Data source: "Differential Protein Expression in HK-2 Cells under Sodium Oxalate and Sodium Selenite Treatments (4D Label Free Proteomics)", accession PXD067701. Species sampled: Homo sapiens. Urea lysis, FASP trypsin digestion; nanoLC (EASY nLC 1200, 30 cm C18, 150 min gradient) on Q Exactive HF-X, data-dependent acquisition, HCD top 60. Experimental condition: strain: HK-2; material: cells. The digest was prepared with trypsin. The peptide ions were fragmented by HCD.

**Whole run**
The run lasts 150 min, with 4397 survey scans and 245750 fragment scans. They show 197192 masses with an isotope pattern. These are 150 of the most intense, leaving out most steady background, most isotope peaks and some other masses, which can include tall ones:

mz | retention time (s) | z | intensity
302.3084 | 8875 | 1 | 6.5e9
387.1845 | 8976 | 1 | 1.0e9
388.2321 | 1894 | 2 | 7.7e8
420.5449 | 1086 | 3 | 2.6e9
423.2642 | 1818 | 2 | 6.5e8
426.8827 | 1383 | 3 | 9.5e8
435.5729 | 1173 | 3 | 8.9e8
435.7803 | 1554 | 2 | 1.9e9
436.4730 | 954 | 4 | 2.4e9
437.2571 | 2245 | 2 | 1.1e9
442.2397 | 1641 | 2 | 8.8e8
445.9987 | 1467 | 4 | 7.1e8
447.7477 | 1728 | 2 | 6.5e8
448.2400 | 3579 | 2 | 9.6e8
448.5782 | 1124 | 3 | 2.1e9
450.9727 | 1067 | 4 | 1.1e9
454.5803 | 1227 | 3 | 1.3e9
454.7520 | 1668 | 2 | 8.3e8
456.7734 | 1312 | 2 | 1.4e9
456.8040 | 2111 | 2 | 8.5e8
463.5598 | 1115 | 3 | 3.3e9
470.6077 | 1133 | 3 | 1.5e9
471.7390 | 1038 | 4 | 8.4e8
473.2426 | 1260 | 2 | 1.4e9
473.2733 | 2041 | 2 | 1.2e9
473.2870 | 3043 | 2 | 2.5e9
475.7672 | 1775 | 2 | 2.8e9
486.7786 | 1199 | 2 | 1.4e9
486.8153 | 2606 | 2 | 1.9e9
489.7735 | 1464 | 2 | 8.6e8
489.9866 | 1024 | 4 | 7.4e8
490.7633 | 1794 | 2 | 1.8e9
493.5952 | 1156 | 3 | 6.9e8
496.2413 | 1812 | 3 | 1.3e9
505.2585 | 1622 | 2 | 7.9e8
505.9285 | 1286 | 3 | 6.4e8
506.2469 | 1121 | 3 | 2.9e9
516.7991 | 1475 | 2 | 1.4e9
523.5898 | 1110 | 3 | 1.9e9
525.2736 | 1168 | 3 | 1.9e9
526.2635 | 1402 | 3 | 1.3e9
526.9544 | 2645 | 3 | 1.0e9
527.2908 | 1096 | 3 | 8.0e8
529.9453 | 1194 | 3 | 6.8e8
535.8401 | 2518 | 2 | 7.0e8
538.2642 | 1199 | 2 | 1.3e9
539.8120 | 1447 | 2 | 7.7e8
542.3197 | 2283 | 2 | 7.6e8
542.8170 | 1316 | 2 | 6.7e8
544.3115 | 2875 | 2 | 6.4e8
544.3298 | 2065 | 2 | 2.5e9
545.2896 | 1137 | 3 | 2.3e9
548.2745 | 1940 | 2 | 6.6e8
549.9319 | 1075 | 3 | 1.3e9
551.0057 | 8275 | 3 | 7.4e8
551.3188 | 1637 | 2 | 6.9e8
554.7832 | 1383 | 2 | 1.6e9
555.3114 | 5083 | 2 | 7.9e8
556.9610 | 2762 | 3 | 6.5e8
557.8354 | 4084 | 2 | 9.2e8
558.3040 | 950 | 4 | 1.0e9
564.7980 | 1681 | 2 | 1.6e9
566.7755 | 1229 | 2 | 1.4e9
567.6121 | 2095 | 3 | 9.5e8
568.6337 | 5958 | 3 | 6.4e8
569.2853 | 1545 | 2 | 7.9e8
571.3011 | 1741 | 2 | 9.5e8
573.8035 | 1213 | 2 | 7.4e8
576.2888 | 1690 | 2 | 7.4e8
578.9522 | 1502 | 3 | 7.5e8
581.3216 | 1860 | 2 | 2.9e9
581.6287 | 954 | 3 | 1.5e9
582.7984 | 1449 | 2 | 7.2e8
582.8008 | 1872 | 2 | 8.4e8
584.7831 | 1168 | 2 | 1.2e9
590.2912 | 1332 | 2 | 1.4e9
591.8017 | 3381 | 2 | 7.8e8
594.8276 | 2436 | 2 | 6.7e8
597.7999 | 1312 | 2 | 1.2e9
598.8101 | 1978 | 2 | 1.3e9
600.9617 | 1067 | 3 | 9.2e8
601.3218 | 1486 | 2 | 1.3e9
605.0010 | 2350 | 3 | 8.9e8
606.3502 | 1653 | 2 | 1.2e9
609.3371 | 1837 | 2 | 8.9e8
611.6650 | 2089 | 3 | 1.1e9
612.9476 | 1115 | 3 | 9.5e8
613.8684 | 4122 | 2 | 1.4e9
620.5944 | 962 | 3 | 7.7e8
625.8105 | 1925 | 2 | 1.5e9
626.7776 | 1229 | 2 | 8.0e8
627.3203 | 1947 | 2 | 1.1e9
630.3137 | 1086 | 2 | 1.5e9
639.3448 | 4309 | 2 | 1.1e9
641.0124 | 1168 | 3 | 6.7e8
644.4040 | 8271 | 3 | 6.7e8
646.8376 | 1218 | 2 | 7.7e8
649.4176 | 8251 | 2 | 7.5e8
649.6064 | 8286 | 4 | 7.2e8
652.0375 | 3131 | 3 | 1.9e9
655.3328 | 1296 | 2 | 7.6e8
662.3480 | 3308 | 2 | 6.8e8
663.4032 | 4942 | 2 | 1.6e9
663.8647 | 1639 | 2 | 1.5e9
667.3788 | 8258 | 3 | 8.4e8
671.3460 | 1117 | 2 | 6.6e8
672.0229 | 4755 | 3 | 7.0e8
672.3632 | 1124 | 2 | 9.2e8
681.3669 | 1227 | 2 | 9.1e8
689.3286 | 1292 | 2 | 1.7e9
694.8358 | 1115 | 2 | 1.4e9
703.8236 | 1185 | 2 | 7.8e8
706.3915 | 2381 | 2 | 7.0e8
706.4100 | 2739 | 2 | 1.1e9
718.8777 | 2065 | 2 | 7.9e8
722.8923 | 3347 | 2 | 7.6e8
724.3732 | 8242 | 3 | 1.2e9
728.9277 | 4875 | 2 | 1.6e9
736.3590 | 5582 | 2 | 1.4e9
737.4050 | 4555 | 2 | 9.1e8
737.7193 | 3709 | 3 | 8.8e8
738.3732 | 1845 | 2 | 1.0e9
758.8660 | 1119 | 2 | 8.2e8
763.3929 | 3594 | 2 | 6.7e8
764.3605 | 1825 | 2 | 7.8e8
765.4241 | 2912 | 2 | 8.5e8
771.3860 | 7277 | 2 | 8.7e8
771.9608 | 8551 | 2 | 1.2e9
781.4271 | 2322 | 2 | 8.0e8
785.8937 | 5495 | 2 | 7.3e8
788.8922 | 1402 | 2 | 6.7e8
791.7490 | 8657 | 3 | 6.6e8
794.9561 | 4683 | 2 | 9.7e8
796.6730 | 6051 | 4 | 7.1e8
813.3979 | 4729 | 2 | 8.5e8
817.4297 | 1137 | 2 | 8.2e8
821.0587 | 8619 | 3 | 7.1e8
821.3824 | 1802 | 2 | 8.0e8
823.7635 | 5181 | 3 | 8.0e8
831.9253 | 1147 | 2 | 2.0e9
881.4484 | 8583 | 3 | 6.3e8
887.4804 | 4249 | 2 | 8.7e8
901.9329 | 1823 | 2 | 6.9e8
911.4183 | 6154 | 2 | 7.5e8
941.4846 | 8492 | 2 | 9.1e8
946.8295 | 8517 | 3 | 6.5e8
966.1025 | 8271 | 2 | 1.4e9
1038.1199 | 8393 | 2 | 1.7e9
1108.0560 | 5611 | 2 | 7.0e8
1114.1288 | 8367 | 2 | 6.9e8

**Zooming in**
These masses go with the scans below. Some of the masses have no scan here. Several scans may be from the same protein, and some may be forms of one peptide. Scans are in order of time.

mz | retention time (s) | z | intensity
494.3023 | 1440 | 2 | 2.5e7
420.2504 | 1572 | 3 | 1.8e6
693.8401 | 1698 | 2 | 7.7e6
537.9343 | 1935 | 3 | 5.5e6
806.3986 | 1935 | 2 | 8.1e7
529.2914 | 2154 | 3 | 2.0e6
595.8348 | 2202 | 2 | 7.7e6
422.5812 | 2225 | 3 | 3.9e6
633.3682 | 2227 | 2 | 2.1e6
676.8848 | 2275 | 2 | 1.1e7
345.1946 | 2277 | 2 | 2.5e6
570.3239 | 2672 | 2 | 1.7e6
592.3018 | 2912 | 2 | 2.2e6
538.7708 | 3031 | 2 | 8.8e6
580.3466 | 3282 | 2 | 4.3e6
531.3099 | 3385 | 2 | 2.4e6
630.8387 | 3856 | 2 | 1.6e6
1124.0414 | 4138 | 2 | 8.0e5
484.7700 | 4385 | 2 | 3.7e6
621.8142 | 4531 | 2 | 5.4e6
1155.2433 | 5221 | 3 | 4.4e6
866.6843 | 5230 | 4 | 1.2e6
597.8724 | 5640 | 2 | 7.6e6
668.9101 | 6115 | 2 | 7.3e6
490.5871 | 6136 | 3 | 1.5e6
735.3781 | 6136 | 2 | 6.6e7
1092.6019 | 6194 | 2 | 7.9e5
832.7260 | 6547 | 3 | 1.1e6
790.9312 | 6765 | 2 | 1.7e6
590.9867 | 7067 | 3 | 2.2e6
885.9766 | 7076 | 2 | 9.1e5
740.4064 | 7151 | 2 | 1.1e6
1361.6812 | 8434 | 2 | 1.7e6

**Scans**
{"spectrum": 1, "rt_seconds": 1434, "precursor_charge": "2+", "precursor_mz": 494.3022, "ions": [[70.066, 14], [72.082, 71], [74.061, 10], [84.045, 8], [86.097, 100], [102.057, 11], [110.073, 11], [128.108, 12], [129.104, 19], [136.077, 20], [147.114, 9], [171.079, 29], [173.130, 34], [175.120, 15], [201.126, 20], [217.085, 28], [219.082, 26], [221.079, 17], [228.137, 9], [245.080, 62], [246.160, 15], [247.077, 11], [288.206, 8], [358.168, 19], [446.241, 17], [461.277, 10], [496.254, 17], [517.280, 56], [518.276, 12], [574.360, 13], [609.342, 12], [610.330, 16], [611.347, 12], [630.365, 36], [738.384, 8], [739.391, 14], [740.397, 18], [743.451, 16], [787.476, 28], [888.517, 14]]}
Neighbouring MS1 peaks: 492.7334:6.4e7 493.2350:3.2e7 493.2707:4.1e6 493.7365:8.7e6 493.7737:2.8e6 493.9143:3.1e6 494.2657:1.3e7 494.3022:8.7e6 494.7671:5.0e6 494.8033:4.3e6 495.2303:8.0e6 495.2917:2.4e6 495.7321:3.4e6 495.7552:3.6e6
Shortlist:
1. VTGGVISGIGK	85%
Matched peaks: {"147.114": "y(1)", "461.277": "y(5)", "574.360": "y(6)", "787.476": "y(9)", "888.517": "y(10)", "201.126": "b(2)", "129.104": "y(1)-18", "173.130": "a(2)", "228.137": "GIG internal", "72.082": "Imm-V", "74.061": "Imm-T", "86.097": "Imm-L/I"}

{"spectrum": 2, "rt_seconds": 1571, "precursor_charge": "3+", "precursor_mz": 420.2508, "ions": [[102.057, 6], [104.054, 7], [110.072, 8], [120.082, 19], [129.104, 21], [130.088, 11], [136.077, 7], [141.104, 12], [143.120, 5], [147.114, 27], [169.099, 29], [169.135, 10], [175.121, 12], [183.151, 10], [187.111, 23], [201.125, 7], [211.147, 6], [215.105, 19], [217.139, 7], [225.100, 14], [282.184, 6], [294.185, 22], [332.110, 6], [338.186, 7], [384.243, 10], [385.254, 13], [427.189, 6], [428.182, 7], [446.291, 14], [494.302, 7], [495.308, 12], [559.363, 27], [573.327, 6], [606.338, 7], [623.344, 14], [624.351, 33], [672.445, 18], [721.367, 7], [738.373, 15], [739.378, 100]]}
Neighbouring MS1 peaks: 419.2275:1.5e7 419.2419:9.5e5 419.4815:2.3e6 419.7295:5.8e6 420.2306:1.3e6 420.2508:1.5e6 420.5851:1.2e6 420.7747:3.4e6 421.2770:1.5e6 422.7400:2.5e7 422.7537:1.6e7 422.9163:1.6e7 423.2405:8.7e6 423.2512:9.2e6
Shortlist:
1. IMEEQLVLKR	35%
2. WSLAEIIGITR	10%
Matched peaks, assuming the first: {"175.121": "y(1)", "573.327": "y(9)(2+)", "217.139": "a(2)", "104.054": "Imm-M"}

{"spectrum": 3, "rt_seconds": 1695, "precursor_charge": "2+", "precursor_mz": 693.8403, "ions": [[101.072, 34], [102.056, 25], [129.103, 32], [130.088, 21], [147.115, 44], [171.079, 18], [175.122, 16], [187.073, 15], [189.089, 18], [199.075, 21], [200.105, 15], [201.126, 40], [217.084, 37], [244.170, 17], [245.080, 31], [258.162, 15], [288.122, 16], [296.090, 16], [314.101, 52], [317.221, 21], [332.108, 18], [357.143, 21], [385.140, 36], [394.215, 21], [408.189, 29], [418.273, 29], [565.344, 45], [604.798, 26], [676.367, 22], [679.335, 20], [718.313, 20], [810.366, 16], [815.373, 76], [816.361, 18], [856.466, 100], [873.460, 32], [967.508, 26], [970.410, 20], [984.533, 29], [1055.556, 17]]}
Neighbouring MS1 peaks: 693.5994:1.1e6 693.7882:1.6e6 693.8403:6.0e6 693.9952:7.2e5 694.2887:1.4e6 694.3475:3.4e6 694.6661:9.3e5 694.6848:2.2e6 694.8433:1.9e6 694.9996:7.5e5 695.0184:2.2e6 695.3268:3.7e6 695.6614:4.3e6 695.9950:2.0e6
Shortlist:
1. ESDAQYQFTGIK	99%
Matched peaks: {"147.115": "y(1)", "317.221": "y(3)", "418.273": "y(4)", "565.344": "y(5)", "856.466": "y(7)", "984.533": "y(8)", "1055.556": "y(9)", "217.084": "b(2)", "332.108": "b(3)", "129.103": "y(1)-18", "130.088": "y(1)-17", "676.367": "y(6)-17", "967.508": "y(8)-17", "199.075": "b(2)-18", "314.101": "b(3)-18", "385.140": "b(4)-18", "102.056": "a(1)", "189.089": "a(2)", "187.073": "DA internal", "200.105": "AQ internal", "101.072": "Imm-Q"}

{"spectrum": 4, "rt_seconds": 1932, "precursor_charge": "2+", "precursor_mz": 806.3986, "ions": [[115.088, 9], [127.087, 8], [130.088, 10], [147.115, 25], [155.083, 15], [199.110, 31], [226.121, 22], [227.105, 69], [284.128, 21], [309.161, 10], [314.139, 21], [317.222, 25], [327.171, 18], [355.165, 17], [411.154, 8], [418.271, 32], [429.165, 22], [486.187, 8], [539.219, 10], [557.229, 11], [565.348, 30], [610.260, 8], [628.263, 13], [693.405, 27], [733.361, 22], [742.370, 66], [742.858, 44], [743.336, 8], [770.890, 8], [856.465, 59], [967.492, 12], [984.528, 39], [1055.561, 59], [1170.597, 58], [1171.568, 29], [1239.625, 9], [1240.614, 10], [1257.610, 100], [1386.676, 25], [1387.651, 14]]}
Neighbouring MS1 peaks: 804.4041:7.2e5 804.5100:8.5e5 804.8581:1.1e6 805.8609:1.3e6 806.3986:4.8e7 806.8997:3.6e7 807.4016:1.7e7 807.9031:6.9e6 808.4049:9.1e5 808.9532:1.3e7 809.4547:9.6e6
Against scan 3, the neutral mass is about 225.12 Da heavier. The peaks in common include that scan's y(1), y(3), y(4), y(5), y(7), y(8) and y(9). Moved by the same mass: scan 3's b(3) to 557.229 (b(6) here).
Shortlist:
1. AGPESDAQYQFTGIK	99%
Matched peaks: {"147.115": "y(1)", "317.222": "y(3)", "418.271": "y(4)", "565.348": "y(5)", "693.405": "y(6)", "856.465": "y(7)", "984.528": "y(8)", "1055.561": "y(9)", "1170.597": "y(10)", "1257.610": "y(11)", "1386.676": "y(12)", "742.370": "y(13)(2+)", "226.121": "b(3)", "355.165": "b(4)", "557.229": "b(6)", "628.263": "b(7)", "130.088": "y(1)-17", "967.492": "y(8)-17", "1239.625": "y(11)-18", "1240.614": "y(11)-17", "733.361": "y(13)-18(2+)", "539.219": "b(6)-18", "610.260": "b(7)-18", "327.171": "a(4)", "127.087": "GP-28 internal", "155.083": "GP internal", "199.110": "PE-28 internal", "227.105": "PE internal", "284.128": "GPE internal", "314.139": "PES internal", "429.165": "PESD internal"}

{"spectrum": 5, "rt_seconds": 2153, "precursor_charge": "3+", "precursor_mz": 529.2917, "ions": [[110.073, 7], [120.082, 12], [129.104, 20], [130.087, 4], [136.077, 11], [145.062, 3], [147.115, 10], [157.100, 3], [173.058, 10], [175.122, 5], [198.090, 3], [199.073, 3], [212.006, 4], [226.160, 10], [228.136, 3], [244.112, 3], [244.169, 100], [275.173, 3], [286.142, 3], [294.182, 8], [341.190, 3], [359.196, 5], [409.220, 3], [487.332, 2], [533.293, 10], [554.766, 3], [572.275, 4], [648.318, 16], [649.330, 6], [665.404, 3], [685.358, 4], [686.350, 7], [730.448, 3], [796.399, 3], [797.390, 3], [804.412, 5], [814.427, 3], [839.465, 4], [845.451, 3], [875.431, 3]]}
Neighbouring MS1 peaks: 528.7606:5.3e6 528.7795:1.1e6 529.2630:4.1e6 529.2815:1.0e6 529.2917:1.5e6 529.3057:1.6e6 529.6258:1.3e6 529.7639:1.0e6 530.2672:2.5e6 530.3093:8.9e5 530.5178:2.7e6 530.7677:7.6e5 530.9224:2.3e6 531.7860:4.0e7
Shortlist:
1. LKEPSGVAGVDGMLGR	85%
Matched peaks: {"175.122": "y(1)", "533.293": "y(5)", "648.318": "y(6)", "804.412": "y(8)", "875.431": "y(9)", "839.465": "b(9)"}

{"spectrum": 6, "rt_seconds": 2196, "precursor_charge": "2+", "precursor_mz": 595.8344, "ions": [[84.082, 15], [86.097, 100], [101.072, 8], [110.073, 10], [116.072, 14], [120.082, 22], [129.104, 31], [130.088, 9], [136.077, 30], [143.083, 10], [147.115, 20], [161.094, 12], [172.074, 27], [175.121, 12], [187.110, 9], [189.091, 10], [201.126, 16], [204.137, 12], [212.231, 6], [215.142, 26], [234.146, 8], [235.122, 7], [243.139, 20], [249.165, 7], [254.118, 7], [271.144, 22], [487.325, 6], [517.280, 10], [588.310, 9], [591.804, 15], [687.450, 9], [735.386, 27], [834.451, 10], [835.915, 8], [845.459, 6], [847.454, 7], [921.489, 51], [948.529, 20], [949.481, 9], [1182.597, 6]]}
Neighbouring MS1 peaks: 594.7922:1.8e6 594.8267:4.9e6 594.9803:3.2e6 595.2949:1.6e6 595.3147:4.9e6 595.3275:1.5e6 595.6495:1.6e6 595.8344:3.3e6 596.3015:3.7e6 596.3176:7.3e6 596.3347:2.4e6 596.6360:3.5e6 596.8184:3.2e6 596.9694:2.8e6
Shortlist:
1. LETC[Carbamidomethyl]SIALVGK	99%
Matched peaks: {"147.115": "y(1)", "204.137": "y(2)", "487.325": "y(5)", "687.450": "y(7)", "948.529": "y(9)", "243.139": "b(2)", "129.104": "y(1)-18", "130.088": "y(1)-17", "187.110": "y(2)-17", "215.142": "a(2)", "84.082": "Imm-K-17", "86.097": "Imm-L/I"}

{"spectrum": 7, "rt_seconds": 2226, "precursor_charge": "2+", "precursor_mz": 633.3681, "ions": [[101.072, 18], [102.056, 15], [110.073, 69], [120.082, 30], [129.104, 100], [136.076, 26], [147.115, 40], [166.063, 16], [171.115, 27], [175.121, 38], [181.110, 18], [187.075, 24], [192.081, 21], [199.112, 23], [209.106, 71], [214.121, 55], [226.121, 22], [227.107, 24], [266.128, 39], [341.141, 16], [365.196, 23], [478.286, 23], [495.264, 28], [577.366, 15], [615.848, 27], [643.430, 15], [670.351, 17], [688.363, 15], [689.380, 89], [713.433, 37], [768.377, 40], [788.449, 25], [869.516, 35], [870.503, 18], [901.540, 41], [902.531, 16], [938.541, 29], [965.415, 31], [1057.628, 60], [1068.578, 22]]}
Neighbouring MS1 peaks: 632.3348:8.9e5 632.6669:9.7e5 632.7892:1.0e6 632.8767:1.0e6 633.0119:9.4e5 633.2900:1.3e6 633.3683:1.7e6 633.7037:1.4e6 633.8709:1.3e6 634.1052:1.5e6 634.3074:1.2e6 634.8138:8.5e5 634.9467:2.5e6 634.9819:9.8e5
Shortlist:
1. AHGVLVPGGFGVR	99%
Matched peaks: {"175.121": "y(1)", "689.380": "y(7)", "901.540": "y(9)", "1057.628": "y(11)", "209.106": "b(2)", "266.128": "b(3)", "365.196": "b(4)", "478.286": "b(5)", "788.449": "b(9)", "181.110": "a(2)", "110.073": "Imm-H", "120.082": "Imm-F"}

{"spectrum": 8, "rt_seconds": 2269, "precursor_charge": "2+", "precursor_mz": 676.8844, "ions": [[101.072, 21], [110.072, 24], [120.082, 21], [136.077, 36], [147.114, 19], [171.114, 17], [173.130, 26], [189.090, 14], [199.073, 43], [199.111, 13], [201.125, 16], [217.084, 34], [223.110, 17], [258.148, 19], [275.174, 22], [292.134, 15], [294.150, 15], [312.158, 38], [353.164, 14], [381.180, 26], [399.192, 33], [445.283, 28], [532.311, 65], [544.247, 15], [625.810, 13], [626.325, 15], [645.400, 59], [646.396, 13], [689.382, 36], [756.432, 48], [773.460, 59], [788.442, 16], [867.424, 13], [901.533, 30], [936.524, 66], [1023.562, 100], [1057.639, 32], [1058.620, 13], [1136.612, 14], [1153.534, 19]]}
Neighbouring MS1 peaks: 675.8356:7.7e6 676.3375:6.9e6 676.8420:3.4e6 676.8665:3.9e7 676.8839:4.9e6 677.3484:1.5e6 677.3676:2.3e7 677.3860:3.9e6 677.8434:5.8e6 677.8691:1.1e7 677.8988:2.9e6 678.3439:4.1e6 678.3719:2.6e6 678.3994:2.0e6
Compared with scan 7, this peptide measures about 87.03 Da heavier. The peaks in common include scan 7's y(7) and y(9). Moved by the same mass: that scan's b(3) to 353.164 (b(4) here).
Shortlist:
1. SAHGVLVPGGFGVR	65%
Matched peaks: {"689.382": "y(7)", "788.442": "y(8)", "901.533": "y(9)", "353.164": "b(4)", "110.072": "Imm-H", "120.082": "Imm-F"}

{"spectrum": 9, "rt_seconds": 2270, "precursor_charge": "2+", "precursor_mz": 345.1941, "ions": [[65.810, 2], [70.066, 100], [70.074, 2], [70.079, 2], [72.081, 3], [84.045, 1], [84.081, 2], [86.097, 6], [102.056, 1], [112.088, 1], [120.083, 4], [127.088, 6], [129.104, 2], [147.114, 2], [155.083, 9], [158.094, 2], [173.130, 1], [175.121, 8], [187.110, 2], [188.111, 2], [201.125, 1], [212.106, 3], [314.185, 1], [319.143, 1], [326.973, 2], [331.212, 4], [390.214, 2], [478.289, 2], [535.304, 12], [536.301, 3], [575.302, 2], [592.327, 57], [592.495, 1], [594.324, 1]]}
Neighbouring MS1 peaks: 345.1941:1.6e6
Shortlist:
1. PGGFGVR	90%
2. PGFGVGR	5%
Matched peaks, assuming the first: {"175.121": "y(1)", "331.212": "y(3)", "535.304": "y(5)", "592.327": "y(6)", "155.083": "b(2)", "212.106": "b(3)", "158.094": "y(1)-17", "314.185": "y(3)-17", "575.302": "y(6)-17", "127.088": "a(2)", "319.143": "GGFG internal", "70.066": "Imm-P", "72.081": "Imm-V", "112.088": "Imm-R-17", "120.083": "Imm-F"}

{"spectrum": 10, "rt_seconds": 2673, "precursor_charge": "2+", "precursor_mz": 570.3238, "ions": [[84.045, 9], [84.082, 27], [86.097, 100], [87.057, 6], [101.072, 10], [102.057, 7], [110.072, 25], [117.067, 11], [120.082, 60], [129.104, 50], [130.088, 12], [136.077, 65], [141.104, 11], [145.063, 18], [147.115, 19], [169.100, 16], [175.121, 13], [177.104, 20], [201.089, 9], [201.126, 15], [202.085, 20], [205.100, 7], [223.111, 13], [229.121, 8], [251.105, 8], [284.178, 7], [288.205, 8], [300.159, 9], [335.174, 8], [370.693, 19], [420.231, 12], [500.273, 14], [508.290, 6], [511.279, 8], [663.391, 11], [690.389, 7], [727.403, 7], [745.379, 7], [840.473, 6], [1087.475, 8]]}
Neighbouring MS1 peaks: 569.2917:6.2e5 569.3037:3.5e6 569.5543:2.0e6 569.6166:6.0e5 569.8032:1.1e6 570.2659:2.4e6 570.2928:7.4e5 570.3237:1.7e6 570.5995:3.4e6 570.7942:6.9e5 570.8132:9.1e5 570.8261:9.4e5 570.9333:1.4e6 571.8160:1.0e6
Shortlist:
1. AEVLQVPPMR	75%
Matched peaks: {"175.121": "y(1)", "500.273": "y(4)", "727.403": "y(6)", "840.473": "y(7)", "201.089": "b(2)", "300.159": "b(3)", "84.045": "Imm-E-18", "86.097": "Imm-L/I", "101.072": "Imm-Q", "102.057": "Imm-E"}

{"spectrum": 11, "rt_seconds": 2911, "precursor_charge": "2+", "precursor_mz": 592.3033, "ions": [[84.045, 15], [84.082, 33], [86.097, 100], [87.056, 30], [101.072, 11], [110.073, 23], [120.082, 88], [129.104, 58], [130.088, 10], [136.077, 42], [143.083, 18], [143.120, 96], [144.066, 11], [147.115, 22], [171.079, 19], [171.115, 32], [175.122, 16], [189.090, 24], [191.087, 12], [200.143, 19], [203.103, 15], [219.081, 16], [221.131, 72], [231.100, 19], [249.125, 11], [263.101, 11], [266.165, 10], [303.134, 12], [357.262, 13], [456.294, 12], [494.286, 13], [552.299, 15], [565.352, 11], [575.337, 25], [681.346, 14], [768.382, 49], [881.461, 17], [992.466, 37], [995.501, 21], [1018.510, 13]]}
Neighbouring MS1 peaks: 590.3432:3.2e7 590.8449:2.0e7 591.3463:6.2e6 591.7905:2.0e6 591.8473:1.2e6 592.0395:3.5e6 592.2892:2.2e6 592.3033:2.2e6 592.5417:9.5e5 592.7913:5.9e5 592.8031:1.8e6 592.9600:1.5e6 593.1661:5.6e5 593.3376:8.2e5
Shortlist:
1. STNLSEFVMR	99%
Matched peaks: {"175.122": "y(1)", "552.299": "y(4)", "681.346": "y(5)", "768.382": "y(6)", "881.461": "y(7)", "995.501": "y(8)", "189.090": "b(2)", "303.134": "b(3)", "171.079": "b(2)-18", "992.466": "b(9)-17", "84.045": "Imm-E-18", "86.097": "Imm-L/I", "87.056": "Imm-N", "120.082": "Imm-F"}

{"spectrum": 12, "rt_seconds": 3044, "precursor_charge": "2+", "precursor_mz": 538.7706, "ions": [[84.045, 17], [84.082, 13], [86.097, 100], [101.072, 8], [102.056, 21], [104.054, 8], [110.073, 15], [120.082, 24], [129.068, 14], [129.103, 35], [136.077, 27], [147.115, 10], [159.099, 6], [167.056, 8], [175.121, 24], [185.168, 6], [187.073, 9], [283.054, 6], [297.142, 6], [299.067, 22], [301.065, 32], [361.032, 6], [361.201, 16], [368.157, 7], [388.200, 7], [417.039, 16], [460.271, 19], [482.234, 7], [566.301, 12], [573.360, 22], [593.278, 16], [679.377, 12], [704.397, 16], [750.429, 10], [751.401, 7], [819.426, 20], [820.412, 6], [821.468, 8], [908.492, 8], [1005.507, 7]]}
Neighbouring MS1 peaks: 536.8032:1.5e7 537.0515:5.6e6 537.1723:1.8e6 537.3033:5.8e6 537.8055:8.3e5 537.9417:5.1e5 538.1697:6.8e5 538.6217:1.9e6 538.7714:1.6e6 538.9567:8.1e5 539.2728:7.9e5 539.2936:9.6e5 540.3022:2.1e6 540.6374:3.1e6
Shortlist:
1. AGEDMLVWR	99%
Matched peaks: {"175.121": "y(1)", "361.201": "y(2)", "460.271": "y(3)", "573.360": "y(4)", "704.397": "y(5)", "819.426": "y(6)", "129.068": "b(2)", "101.072": "a(2)", "84.045": "Imm-E-18", "86.097": "Imm-L/I", "102.056": "Imm-E", "104.054": "Imm-M"}

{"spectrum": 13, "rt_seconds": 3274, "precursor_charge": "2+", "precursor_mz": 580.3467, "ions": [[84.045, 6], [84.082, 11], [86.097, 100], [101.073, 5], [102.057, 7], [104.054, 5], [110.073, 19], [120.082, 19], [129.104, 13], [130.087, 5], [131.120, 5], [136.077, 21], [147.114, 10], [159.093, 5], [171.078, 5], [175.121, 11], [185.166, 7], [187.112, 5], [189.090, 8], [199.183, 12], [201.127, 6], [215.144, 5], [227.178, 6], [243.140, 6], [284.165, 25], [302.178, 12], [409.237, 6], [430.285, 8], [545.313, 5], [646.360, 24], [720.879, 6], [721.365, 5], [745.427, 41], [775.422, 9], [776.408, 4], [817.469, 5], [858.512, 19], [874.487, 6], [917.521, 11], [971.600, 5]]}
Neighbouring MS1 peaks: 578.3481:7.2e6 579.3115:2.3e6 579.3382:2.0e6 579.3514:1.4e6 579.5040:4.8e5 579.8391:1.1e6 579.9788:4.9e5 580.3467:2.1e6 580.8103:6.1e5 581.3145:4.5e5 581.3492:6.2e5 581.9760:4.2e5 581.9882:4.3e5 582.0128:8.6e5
Shortlist:
1. STLIVTDLAAR	99%
Matched peaks: {"175.121": "y(1)", "430.285": "y(4)", "545.313": "y(5)", "646.360": "y(6)", "745.427": "y(7)", "858.512": "y(8)", "971.600": "y(9)", "189.090": "b(2)", "302.178": "b(3)", "171.078": "b(2)-18", "284.165": "b(3)-18", "199.183": "LI-28 internal", "201.127": "VT internal", "227.178": "LI internal", "86.097": "Imm-L/I"}

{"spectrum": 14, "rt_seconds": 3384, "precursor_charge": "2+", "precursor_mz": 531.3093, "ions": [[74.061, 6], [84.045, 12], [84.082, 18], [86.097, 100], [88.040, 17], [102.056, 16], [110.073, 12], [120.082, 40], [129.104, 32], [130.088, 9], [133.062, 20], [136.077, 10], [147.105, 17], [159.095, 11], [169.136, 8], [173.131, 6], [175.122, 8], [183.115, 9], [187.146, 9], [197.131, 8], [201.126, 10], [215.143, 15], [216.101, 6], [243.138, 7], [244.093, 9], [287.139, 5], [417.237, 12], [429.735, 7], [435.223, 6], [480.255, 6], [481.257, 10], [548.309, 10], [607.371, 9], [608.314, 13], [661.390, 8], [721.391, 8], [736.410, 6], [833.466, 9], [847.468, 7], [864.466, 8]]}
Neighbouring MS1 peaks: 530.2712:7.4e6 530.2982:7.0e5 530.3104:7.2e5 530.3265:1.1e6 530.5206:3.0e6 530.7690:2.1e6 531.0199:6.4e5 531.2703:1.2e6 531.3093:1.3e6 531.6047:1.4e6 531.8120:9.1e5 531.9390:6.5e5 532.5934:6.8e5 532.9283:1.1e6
Shortlist:
1. LTWILSSNK	85%
Matched peaks: {"435.223": "y(4)", "548.309": "y(5)", "661.390": "y(6)", "847.468": "y(7)", "215.143": "b(2)", "129.104": "y(1)-18", "130.088": "y(1)-17", "197.131": "b(2)-18", "187.146": "a(2)", "74.061": "Imm-T", "84.082": "Imm-K-17", "86.097": "Imm-L/I", "159.095": "Imm-W"}

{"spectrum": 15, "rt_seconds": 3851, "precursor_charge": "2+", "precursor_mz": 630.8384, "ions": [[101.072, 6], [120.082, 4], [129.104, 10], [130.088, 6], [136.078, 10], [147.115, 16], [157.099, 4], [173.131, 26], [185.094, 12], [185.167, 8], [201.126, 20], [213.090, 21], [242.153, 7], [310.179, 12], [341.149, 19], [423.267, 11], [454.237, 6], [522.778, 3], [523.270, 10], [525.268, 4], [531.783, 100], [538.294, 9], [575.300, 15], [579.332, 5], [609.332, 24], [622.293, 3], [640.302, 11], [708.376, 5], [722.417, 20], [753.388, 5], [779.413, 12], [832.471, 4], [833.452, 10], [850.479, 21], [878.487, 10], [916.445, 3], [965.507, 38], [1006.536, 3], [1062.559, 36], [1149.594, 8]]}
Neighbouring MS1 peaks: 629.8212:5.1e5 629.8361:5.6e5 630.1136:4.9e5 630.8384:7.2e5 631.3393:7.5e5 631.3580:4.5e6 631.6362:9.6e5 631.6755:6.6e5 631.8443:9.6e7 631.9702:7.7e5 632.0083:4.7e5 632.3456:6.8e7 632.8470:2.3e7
Shortlist:
1. IVDEAIYYFK	35%
2. RTHSSERPYK	5%
Matched peaks, assuming the first: {"147.115": "y(1)", "129.104": "y(1)-18", "130.088": "y(1)-17", "916.445": "y(7)-17", "310.179": "b(3)-18", "185.167": "a(2)", "120.082": "Imm-F", "136.078": "Imm-Y"}

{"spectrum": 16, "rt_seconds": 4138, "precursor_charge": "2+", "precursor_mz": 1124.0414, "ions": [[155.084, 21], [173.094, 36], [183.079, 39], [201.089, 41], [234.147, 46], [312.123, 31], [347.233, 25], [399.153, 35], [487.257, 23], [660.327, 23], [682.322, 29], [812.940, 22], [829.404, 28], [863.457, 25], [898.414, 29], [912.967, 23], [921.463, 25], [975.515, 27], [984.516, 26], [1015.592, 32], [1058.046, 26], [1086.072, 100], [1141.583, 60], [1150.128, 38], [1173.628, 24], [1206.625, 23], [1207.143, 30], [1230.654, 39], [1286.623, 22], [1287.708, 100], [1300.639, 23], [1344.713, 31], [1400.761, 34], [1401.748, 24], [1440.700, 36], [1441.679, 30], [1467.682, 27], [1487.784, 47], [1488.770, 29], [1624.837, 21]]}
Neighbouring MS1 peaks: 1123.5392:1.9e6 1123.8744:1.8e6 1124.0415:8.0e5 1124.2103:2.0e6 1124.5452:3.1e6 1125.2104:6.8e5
Shortlist:
1. SGSSSPDSEITELKFPSINHD	60%
Matched peaks: {"682.322": "y(6)", "1300.639": "y(11)", "921.463": "y(16)(2+)"}

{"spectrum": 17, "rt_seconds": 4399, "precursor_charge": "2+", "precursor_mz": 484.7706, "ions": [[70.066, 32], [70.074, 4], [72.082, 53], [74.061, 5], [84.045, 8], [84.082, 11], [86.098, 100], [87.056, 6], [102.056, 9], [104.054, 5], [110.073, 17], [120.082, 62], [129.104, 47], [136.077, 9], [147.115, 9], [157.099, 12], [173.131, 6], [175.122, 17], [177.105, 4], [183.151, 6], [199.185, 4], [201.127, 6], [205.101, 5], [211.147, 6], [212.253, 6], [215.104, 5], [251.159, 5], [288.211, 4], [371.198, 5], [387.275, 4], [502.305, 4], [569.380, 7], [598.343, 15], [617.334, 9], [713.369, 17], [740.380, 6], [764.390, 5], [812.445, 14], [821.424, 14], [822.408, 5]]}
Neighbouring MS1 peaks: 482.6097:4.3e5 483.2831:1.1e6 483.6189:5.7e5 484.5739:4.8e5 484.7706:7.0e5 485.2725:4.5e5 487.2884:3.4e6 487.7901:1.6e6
Shortlist:
1. GVVDYFLR	95%
Matched peaks: {"175.122": "y(1)", "288.211": "y(2)", "598.343": "y(4)", "713.369": "y(5)", "812.445": "y(6)", "157.099": "b(2)", "371.198": "b(4)", "129.104": "a(2)", "215.104": "VD internal", "72.082": "Imm-V", "86.098": "Imm-L/I", "120.082": "Imm-F", "136.077": "Imm-Y"}

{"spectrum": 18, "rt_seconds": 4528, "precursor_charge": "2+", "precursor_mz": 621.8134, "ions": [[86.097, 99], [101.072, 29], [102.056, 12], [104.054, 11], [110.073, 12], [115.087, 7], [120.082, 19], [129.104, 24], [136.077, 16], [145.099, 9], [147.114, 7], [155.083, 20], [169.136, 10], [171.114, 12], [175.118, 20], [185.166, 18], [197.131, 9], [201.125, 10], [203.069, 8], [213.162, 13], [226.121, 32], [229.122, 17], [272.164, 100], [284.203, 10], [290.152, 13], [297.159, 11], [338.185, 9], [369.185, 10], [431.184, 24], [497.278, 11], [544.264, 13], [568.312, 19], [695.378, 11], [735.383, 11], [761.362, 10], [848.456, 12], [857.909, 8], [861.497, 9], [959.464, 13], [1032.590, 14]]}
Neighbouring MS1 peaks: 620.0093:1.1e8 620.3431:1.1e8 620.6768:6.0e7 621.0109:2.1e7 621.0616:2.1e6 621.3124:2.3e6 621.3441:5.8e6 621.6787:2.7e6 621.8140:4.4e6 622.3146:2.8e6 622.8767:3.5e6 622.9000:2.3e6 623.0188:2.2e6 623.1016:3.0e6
Shortlist:
1. SDIDLMAPQPGV	99%
Matched peaks: {"272.164": "y(3)", "497.278": "y(5)", "568.312": "y(6)", "203.069": "b(2)", "431.184": "b(4)", "544.264": "b(5)", "297.159": "APQ internal", "86.097": "Imm-L/I", "101.072": "Imm-Q", "104.054": "Imm-M"}

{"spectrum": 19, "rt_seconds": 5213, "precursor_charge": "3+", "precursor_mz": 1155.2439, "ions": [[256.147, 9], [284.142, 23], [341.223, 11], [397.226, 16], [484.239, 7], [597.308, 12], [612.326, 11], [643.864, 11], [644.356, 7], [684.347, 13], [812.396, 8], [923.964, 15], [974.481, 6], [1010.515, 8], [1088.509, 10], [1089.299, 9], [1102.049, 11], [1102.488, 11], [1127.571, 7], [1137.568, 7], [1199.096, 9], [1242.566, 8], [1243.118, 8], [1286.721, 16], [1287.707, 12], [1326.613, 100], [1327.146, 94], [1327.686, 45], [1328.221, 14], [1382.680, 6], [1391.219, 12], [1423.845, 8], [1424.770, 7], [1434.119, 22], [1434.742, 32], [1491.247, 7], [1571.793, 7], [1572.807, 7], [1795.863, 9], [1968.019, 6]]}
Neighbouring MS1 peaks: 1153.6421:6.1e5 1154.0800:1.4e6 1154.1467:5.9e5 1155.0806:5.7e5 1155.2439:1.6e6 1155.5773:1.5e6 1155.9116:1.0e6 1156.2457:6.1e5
Shortlist:
1. AEPWLSQPASGSAYATPGAYGDIRPSAASWVGSR	60%
Matched peaks: {"1286.721": "y(12)", "643.864": "y(12)(2+)", "923.964": "y(18)(2+)", "974.481": "y(19)(2+)", "1199.096": "y(24)(2+)", "597.308": "b(5)", "684.347": "b(6)", "812.396": "b(7)"}

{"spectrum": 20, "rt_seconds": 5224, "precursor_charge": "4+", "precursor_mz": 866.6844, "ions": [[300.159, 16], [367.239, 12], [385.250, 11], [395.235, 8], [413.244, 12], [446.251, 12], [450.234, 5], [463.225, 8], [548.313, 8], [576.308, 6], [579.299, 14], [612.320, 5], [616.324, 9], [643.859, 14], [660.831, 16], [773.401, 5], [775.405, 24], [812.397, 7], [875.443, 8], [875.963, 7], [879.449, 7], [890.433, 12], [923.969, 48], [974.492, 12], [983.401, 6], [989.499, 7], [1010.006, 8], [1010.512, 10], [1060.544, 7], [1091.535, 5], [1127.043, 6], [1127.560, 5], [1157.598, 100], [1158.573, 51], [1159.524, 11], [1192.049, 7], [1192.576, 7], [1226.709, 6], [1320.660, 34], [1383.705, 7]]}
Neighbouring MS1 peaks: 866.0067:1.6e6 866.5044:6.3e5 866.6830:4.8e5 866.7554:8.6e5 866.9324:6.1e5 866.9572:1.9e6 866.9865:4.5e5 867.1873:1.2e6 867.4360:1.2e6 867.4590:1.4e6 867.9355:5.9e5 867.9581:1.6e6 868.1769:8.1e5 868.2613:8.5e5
Shortlist:
1. AEPWLSQPASGSAYATPGAYGDIRPSAASWVGSR	60%
Matched peaks: {"643.859": "y(12)(2+)", "875.443": "y(17)(2+)", "923.969": "y(18)(2+)", "974.492": "y(19)(2+)", "1010.006": "y(20)(2+)", "1091.535": "y(21)(2+)", "1127.043": "y(22)(2+)", "812.397": "b(7)", "1383.705": "y(13)-18", "579.299": "b(5)-18", "612.320": "PWLSQ internal", "1010.512": "y(20)(2+) M+1"}

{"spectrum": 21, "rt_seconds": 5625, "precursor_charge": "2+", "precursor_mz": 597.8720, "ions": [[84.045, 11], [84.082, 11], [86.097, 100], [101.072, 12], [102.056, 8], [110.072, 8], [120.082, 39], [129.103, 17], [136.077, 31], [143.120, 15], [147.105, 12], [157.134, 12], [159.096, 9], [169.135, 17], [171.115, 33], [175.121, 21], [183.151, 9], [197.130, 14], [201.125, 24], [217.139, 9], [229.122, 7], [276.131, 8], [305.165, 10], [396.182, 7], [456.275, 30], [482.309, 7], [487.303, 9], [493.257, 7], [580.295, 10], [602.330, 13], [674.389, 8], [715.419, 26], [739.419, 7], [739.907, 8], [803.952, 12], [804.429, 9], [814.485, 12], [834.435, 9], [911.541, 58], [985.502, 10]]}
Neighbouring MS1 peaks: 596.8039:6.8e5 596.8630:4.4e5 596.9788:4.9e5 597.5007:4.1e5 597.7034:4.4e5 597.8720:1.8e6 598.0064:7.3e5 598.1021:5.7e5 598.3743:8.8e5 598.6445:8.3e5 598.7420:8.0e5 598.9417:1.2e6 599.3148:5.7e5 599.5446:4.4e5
Shortlist:
1. AVLPVLDLAQR	99%
Matched peaks: {"175.121": "y(1)", "487.303": "y(4)", "602.330": "y(5)", "715.419": "y(6)", "814.485": "y(7)", "911.541": "y(8)", "456.275": "y(8)(2+)", "171.115": "b(2)", "143.120": "a(2)", "169.135": "PV-28 internal", "197.130": "PV internal", "201.125": "LD-28 internal", "229.122": "LD internal", "84.045": "Imm-Q-17", "86.097": "Imm-L/I", "101.072": "Imm-Q"}

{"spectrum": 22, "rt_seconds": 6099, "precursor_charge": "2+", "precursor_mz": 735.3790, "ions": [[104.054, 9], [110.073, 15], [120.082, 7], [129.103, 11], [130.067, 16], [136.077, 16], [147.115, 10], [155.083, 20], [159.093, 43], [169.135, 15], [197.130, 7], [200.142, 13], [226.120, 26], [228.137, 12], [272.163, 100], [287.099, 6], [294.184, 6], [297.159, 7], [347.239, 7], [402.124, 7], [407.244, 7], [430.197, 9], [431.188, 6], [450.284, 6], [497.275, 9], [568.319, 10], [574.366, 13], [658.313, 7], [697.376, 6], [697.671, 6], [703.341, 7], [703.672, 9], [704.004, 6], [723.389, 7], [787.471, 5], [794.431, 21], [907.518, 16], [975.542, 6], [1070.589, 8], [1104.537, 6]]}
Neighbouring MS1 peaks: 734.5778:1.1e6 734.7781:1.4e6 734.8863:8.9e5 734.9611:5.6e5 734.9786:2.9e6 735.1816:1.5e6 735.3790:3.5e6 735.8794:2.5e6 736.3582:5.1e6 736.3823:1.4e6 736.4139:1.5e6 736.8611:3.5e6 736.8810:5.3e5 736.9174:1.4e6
Against scan 18, this peptide measures about 227.13 Da heavier. The peaks in common include that scan's y(3), y(5) and y(6). Moved by the same mass: scan 18's b(2) to 430.197 (b(4) here), b(4) to 658.313 (b(6) here).
Shortlist:
1. NLSDIDLMAPQPGV	90%
Matched peaks: {"272.163": "y(3)", "497.275": "y(5)", "568.319": "y(6)", "228.137": "b(2)", "430.197": "b(4)", "658.313": "b(6)", "297.159": "b(3)-18", "200.142": "a(2)", "104.054": "Imm-M"}
Probable co-eluting peptide: LGVHPLSC[Carbamidomethyl]HGWVLGEHGDSSVPVWSGMNVAGVSLK (5+, m/z 734.58): y(1) 147.115, b(4) 407.244, y(6) 574.366, y(8) 787.471, y(10) 975.542

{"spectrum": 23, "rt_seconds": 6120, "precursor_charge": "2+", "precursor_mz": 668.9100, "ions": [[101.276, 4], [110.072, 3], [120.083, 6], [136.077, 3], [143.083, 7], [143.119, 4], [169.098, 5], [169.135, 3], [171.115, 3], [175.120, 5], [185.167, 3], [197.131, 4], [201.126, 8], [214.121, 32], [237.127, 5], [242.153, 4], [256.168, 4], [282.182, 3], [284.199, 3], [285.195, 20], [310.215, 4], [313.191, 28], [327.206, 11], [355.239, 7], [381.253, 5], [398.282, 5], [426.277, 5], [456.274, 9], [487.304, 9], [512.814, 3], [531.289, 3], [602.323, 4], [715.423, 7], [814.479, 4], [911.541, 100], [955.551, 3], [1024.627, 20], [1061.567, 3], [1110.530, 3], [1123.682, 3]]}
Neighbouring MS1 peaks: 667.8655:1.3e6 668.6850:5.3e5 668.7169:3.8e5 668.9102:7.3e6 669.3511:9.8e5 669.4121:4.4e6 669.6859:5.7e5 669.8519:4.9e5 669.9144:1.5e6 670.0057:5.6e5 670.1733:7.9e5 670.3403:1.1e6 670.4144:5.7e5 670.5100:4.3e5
Compared with scan 21, this peptide measures about 142.08 Da heavier. Recurring here: scan 21's y(1), y(4), y(6), y(7), y(8) and y(8)(2+). Moved by the same mass: scan 21's b(2) to 313.191 (b(4) here).
Shortlist:
1. AAAVLPVLDLAQR	99%
Matched peaks: {"175.120": "y(1)", "487.304": "y(4)", "715.423": "y(6)", "814.479": "y(7)", "911.541": "y(8)", "456.274": "y(8)(2+)", "1024.627": "y(9)", "512.814": "y(9)(2+)", "1123.682": "y(10)", "143.083": "b(2)", "214.121": "b(3)", "313.191": "b(4)", "426.277": "b(5)", "285.195": "a(4)", "398.282": "a(5)", "143.119": "AV-28 internal", "169.135": "PV-28 internal", "171.115": "AV internal", "197.131": "PV internal", "242.153": "AAV internal", "284.199": "AVL internal", "310.215": "VLP internal", "355.239": "AAVL internal", "381.253": "AVLP internal"}

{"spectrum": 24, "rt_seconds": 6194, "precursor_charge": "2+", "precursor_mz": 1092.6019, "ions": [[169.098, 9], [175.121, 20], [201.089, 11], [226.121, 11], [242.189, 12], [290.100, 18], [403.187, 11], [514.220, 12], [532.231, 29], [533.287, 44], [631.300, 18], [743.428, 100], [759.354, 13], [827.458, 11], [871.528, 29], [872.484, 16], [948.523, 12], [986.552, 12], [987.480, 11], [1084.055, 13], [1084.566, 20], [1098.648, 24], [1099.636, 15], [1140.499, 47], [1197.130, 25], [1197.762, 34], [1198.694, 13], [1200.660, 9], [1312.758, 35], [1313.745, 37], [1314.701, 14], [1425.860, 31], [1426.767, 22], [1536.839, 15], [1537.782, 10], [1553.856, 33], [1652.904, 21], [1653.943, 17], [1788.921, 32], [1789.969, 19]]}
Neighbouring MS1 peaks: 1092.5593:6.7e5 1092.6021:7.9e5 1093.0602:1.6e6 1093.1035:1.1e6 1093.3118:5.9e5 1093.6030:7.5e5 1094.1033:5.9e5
Shortlist:
1. SSDLEVQLDVNLKPLPFNR	99%
Matched peaks: {"175.121": "y(1)", "533.287": "y(4)", "743.428": "y(6)", "871.528": "y(7)", "1098.648": "y(9)", "1312.758": "y(11)", "1425.860": "y(12)", "290.100": "b(3)", "403.187": "b(4)", "532.231": "b(5)", "631.300": "b(6)", "759.354": "b(7)", "987.480": "b(9)", "948.523": "b(17)(2+)", "1536.839": "y(13)-17", "514.220": "b(5)-18", "242.189": "LK internal"}

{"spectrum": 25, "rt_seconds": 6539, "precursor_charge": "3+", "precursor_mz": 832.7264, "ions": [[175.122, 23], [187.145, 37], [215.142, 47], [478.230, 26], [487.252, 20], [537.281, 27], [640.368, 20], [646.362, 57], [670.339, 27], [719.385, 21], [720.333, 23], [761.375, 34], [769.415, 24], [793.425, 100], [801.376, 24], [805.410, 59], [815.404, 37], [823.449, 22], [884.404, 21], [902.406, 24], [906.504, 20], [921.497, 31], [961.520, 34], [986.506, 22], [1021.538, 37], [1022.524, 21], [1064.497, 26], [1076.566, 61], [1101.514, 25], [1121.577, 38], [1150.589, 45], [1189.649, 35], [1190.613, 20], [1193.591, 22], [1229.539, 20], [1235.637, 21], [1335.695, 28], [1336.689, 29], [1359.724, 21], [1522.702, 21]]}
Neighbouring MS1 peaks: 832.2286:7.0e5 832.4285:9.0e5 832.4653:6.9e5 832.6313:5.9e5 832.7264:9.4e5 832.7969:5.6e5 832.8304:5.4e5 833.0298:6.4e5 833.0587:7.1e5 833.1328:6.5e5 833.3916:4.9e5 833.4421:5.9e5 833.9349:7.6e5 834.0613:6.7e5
Shortlist:
1. EKEEEEEAGESVEDIFSEVVGR	90%
Matched peaks: {"175.122": "y(1)", "646.362": "y(6)", "793.425": "y(7)", "906.504": "y(8)", "1021.538": "y(9)", "1150.589": "y(10)", "1336.689": "y(12)"}

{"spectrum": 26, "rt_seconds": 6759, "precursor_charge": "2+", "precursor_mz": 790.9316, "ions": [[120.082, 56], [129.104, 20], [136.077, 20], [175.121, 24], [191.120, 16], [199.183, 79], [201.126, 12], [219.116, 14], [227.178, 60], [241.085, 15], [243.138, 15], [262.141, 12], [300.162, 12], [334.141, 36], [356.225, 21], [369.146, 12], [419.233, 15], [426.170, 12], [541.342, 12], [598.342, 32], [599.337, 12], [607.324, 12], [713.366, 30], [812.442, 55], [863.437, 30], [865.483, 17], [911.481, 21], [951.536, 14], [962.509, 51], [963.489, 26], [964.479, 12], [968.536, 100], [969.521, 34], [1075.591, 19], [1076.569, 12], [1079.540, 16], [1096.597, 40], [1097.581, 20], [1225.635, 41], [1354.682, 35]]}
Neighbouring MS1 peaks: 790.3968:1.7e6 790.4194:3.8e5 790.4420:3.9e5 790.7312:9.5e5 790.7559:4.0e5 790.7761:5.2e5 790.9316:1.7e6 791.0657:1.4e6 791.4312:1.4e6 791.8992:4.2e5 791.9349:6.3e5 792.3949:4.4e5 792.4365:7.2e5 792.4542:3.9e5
Against scan 17, the neutral mass is about 612.32 Da heavier. Recurring here: scan 17's y(1), y(4), y(5) and y(6).
Shortlist:
1. LLEEQGVVDYFLR	99%
Matched peaks: {"175.121": "y(1)", "598.342": "y(4)", "713.366": "y(5)", "812.442": "y(6)", "968.536": "y(8)", "1096.597": "y(9)", "1225.635": "y(10)", "1354.682": "y(11)", "227.178": "b(2)", "356.225": "b(3)", "199.183": "a(2)", "243.138": "LE internal", "426.170": "DYF internal", "120.082": "Imm-F", "136.077": "Imm-Y"}

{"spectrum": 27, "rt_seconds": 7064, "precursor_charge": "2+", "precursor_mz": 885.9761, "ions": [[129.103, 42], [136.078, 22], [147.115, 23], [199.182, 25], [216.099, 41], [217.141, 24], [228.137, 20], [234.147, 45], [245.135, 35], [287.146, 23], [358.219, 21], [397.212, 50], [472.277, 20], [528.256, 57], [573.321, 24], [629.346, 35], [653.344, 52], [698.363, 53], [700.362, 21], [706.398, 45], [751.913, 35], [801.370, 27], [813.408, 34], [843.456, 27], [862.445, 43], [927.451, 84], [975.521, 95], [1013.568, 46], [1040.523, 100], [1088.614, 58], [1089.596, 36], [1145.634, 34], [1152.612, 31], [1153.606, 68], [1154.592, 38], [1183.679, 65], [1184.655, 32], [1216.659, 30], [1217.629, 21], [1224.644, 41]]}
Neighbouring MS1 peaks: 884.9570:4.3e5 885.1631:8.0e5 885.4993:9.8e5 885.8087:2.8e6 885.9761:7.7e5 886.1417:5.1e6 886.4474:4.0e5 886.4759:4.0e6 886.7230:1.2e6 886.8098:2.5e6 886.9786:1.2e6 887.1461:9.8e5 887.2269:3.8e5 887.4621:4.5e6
Shortlist:
1. EMDLVGLGLHPLFSSR	90%
Matched peaks: {"706.398": "y(6)", "843.456": "y(7)", "1013.568": "y(9)", "1183.679": "y(11)", "629.346": "b(12)-18(2+)"}

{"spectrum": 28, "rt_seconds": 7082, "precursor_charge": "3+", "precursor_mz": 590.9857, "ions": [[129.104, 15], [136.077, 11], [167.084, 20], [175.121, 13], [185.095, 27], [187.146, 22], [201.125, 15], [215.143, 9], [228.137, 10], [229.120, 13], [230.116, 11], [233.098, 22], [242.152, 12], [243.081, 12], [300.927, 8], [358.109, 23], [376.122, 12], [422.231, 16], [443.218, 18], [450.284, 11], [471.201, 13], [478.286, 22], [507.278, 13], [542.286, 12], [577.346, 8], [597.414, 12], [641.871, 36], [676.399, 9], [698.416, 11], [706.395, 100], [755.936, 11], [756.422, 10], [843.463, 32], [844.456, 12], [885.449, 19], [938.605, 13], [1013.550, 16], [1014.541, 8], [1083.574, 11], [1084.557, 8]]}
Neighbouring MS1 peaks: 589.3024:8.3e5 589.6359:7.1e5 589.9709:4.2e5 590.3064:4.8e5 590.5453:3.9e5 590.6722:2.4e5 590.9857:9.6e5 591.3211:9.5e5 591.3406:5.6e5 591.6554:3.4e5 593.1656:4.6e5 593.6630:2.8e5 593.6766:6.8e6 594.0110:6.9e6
Same neutral mass as scan 27, at another charge and at about the same time. Recurring here: scan 27's y(6), y(7) and y(9).
Shortlist:
1. EMDLVGLGLHPLFSSR	90%
Matched peaks: {"175.121": "y(1)", "706.395": "y(6)", "843.463": "y(7)", "422.231": "y(7)(2+)", "1013.550": "y(9)", "507.278": "y(9)(2+)", "641.871": "y(12)(2+)", "698.416": "y(13)(2+)", "755.936": "y(14)(2+)", "376.122": "b(3)", "243.081": "b(2)-18", "358.109": "b(3)-18", "471.201": "b(4)-18", "233.098": "a(2)", "201.125": "DL-28 internal", "228.137": "GLG internal", "229.120": "DL internal"}

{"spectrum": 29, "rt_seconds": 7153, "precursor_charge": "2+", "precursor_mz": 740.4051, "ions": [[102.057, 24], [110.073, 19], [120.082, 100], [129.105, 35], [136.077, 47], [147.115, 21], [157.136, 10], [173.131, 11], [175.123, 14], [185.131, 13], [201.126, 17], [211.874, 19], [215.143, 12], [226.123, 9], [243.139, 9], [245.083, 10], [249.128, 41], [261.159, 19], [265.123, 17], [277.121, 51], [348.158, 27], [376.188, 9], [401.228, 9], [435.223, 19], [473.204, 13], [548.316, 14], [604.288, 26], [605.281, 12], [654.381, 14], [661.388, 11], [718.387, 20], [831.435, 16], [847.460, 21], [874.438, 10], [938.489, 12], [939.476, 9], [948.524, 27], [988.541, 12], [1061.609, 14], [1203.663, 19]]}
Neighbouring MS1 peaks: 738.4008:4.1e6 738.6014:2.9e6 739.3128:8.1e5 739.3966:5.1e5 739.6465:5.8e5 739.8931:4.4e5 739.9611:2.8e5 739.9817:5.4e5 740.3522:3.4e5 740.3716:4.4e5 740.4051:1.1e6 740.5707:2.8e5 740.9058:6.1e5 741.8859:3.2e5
Relative to scan 14, the neutral mass is about 418.19 Da heavier. Recurring here: scan 14's y(4), y(5) and y(6).
Shortlist:
1. FEAALTWILSSNK	99%
Matched peaks: {"147.115": "y(1)", "261.159": "y(2)", "435.223": "y(4)", "548.316": "y(5)", "661.388": "y(6)", "948.524": "y(8)", "1061.609": "y(9)", "277.121": "b(2)", "348.158": "b(3)", "129.105": "y(1)-18", "249.128": "a(2)", "157.136": "AL-28 internal", "173.131": "LS-28 internal", "185.131": "AL internal", "201.126": "LS internal", "215.143": "LT internal", "102.057": "Imm-E", "120.082": "Imm-F"}

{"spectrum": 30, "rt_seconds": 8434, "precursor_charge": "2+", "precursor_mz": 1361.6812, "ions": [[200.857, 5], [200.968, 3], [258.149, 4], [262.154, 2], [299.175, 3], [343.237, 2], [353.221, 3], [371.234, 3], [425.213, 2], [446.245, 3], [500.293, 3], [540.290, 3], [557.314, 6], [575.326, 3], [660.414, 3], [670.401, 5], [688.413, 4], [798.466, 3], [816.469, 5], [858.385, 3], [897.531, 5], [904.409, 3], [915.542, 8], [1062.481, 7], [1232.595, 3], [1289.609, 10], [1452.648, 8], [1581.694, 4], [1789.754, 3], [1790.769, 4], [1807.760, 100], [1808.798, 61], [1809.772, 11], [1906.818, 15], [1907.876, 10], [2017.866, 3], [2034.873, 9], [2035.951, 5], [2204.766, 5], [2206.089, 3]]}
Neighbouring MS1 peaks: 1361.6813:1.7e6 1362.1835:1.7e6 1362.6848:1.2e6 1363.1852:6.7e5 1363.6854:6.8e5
Shortlist:
1. SLGLFGLQVPEEYGGLGFSNTMYSR	99%
Matched peaks: {"262.154": "y(2)", "425.213": "y(3)", "858.385": "y(7)", "1062.481": "y(9)", "1232.595": "y(11)", "1289.609": "y(12)", "1452.648": "y(13)", "1581.694": "y(14)", "904.409": "y(16)(2+)", "258.149": "b(3)", "371.234": "b(4)", "575.326": "b(6)", "688.413": "b(7)", "816.469": "b(8)", "915.542": "b(9)", "1790.769": "y(16)-17", "353.221": "b(4)-18", "500.293": "b(5)-18", "557.314": "b(6)-18", "670.401": "b(7)-18", "798.466": "b(8)-18", "897.531": "b(9)-18", "343.237": "a(4)", "660.414": "a(7)", "299.175": "GLQ internal", "446.245": "FGLQ internal"}

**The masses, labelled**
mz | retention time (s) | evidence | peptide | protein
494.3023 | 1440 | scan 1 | VTGGVISGIGK | CTPS1 (or a close relative)
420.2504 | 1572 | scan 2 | IMEEQLVLKR (only a guess) | ACAD9, if the peptide is right
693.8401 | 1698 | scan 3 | ESDAQYQFTGIK | ATP5MK
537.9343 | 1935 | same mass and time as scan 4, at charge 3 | AGPESDAQYQFTGIK | ATP5MK
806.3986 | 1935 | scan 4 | AGPESDAQYQFTGIK | ATP5MK
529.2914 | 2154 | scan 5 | LKEPSGVAGVDGMLGR | DDX54
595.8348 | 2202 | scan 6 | LETC[Carbamidomethyl]SIALVGK | CTPS1
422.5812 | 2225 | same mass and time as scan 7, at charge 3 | AHGVLVPGGFGVR | CTPS1
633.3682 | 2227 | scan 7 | AHGVLVPGGFGVR | CTPS1
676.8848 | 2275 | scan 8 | SAHGVLVPGGFGVR (uncertain) | CTPS1, if the peptide is right
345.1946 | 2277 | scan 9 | PGGFGVR | CTPS1
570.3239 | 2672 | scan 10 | AEVLQVPPMR (uncertain) | NDUFV2, if the peptide is right
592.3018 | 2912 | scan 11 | STNLSEFVMR | FASTKD5
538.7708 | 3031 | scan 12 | AGEDMLVWR | LEMD2
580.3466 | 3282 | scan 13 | STLIVTDLAAR | DDX54
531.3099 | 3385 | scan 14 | LTWILSSNK | LEMD2
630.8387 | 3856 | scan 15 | IVDEAIYYFK (only a guess) | ARPC3, if the peptide is right
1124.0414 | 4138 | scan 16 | SGSSSPDSEITELKFPSINHD (uncertain) | CTPS1, if the peptide is right
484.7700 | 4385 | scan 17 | GVVDYFLR | CTPS1
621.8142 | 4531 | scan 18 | SDIDLMAPQPGV | TOMM6
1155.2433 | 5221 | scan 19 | AEPWLSQPASGSAYATPGAYGDIRPSAASWVGSR (uncertain) | LEMD2, if the peptide is right
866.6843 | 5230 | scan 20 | AEPWLSQPASGSAYATPGAYGDIRPSAASWVGSR (uncertain) | LEMD2, if the peptide is right
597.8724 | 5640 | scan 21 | AVLPVLDLAQR | NDUFV2
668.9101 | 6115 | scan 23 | AAAVLPVLDLAQR | NDUFV2
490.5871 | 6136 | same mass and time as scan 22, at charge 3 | NLSDIDLMAPQPGV | TOMM6
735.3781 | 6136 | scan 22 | NLSDIDLMAPQPGV | TOMM6
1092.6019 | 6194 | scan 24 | SSDLEVQLDVNLKPLPFNR | FASTKD5
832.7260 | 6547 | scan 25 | EKEEEEEAGESVEDIFSEVVGR | DDX54
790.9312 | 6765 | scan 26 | LLEEQGVVDYFLR | CTPS1
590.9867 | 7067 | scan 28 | EMDLVGLGLHPLFSSR | DDX54
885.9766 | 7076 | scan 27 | EMDLVGLGLHPLFSSR | DDX54
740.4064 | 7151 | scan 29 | FEAALTWILSSNK | LEMD2
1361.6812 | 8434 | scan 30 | SLGLFGLQVPEEYGGLGFSNTMYSR | ACAD9

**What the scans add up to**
- Scans 1, 6, 7, 9, 17 and 26: 6 peptides of CTP synthase 1 (CTPS1, P17812). These scans cover residues 6-16, 256-268, 296-306 and 364-376 of its 591 residues. 1 of the peptides could also come from a close relative. Scans 8 and 16 may belong here too.
- Scans 3 and 4: 2 peptides of ATP synthase F(0) complex subunit k, mitochondrial (ATP5MK, Q96IX5). These scans cover residues 2-16 of its 58 residues.
- Scans 5, 13, 25, 27 and 28: 4 peptides of ATP-dependent RNA helicase DDX54 (DDX54, Q8TDD1). These scans cover residues 390-400, 467-482, 536-551 and 634-655 of its 881 residues.
- Scans 11 and 24: 2 peptides of FAST kinase domain-containing protein 5, mitochondrial (FASTKD5, Q7L8L6). These scans cover residues 329-338 and 587-605 of its 764 residues.
- Scans 12, 14 and 29: 3 peptides of LEM domain-containing protein 2 (LEMD2, Q8NC56). These scans cover residues 320-332 and 483-491 of its 503 residues. Scans 19 and 20 may belong here too.
- Scans 18 and 22: 2 peptides of Mitochondrial import receptor subunit TOM6 homolog (TOMM6, Q96B49). These scans cover residues 61-74 of its 74 residues.
- Scans 21 and 23: 2 peptides of NADH dehydrogenase [ubiquinone] flavoprotein 2, mitochondrial (NDUFV2, P19404). These scans cover residues 76-88 of its 249 residues. Scan 10 may belong here too.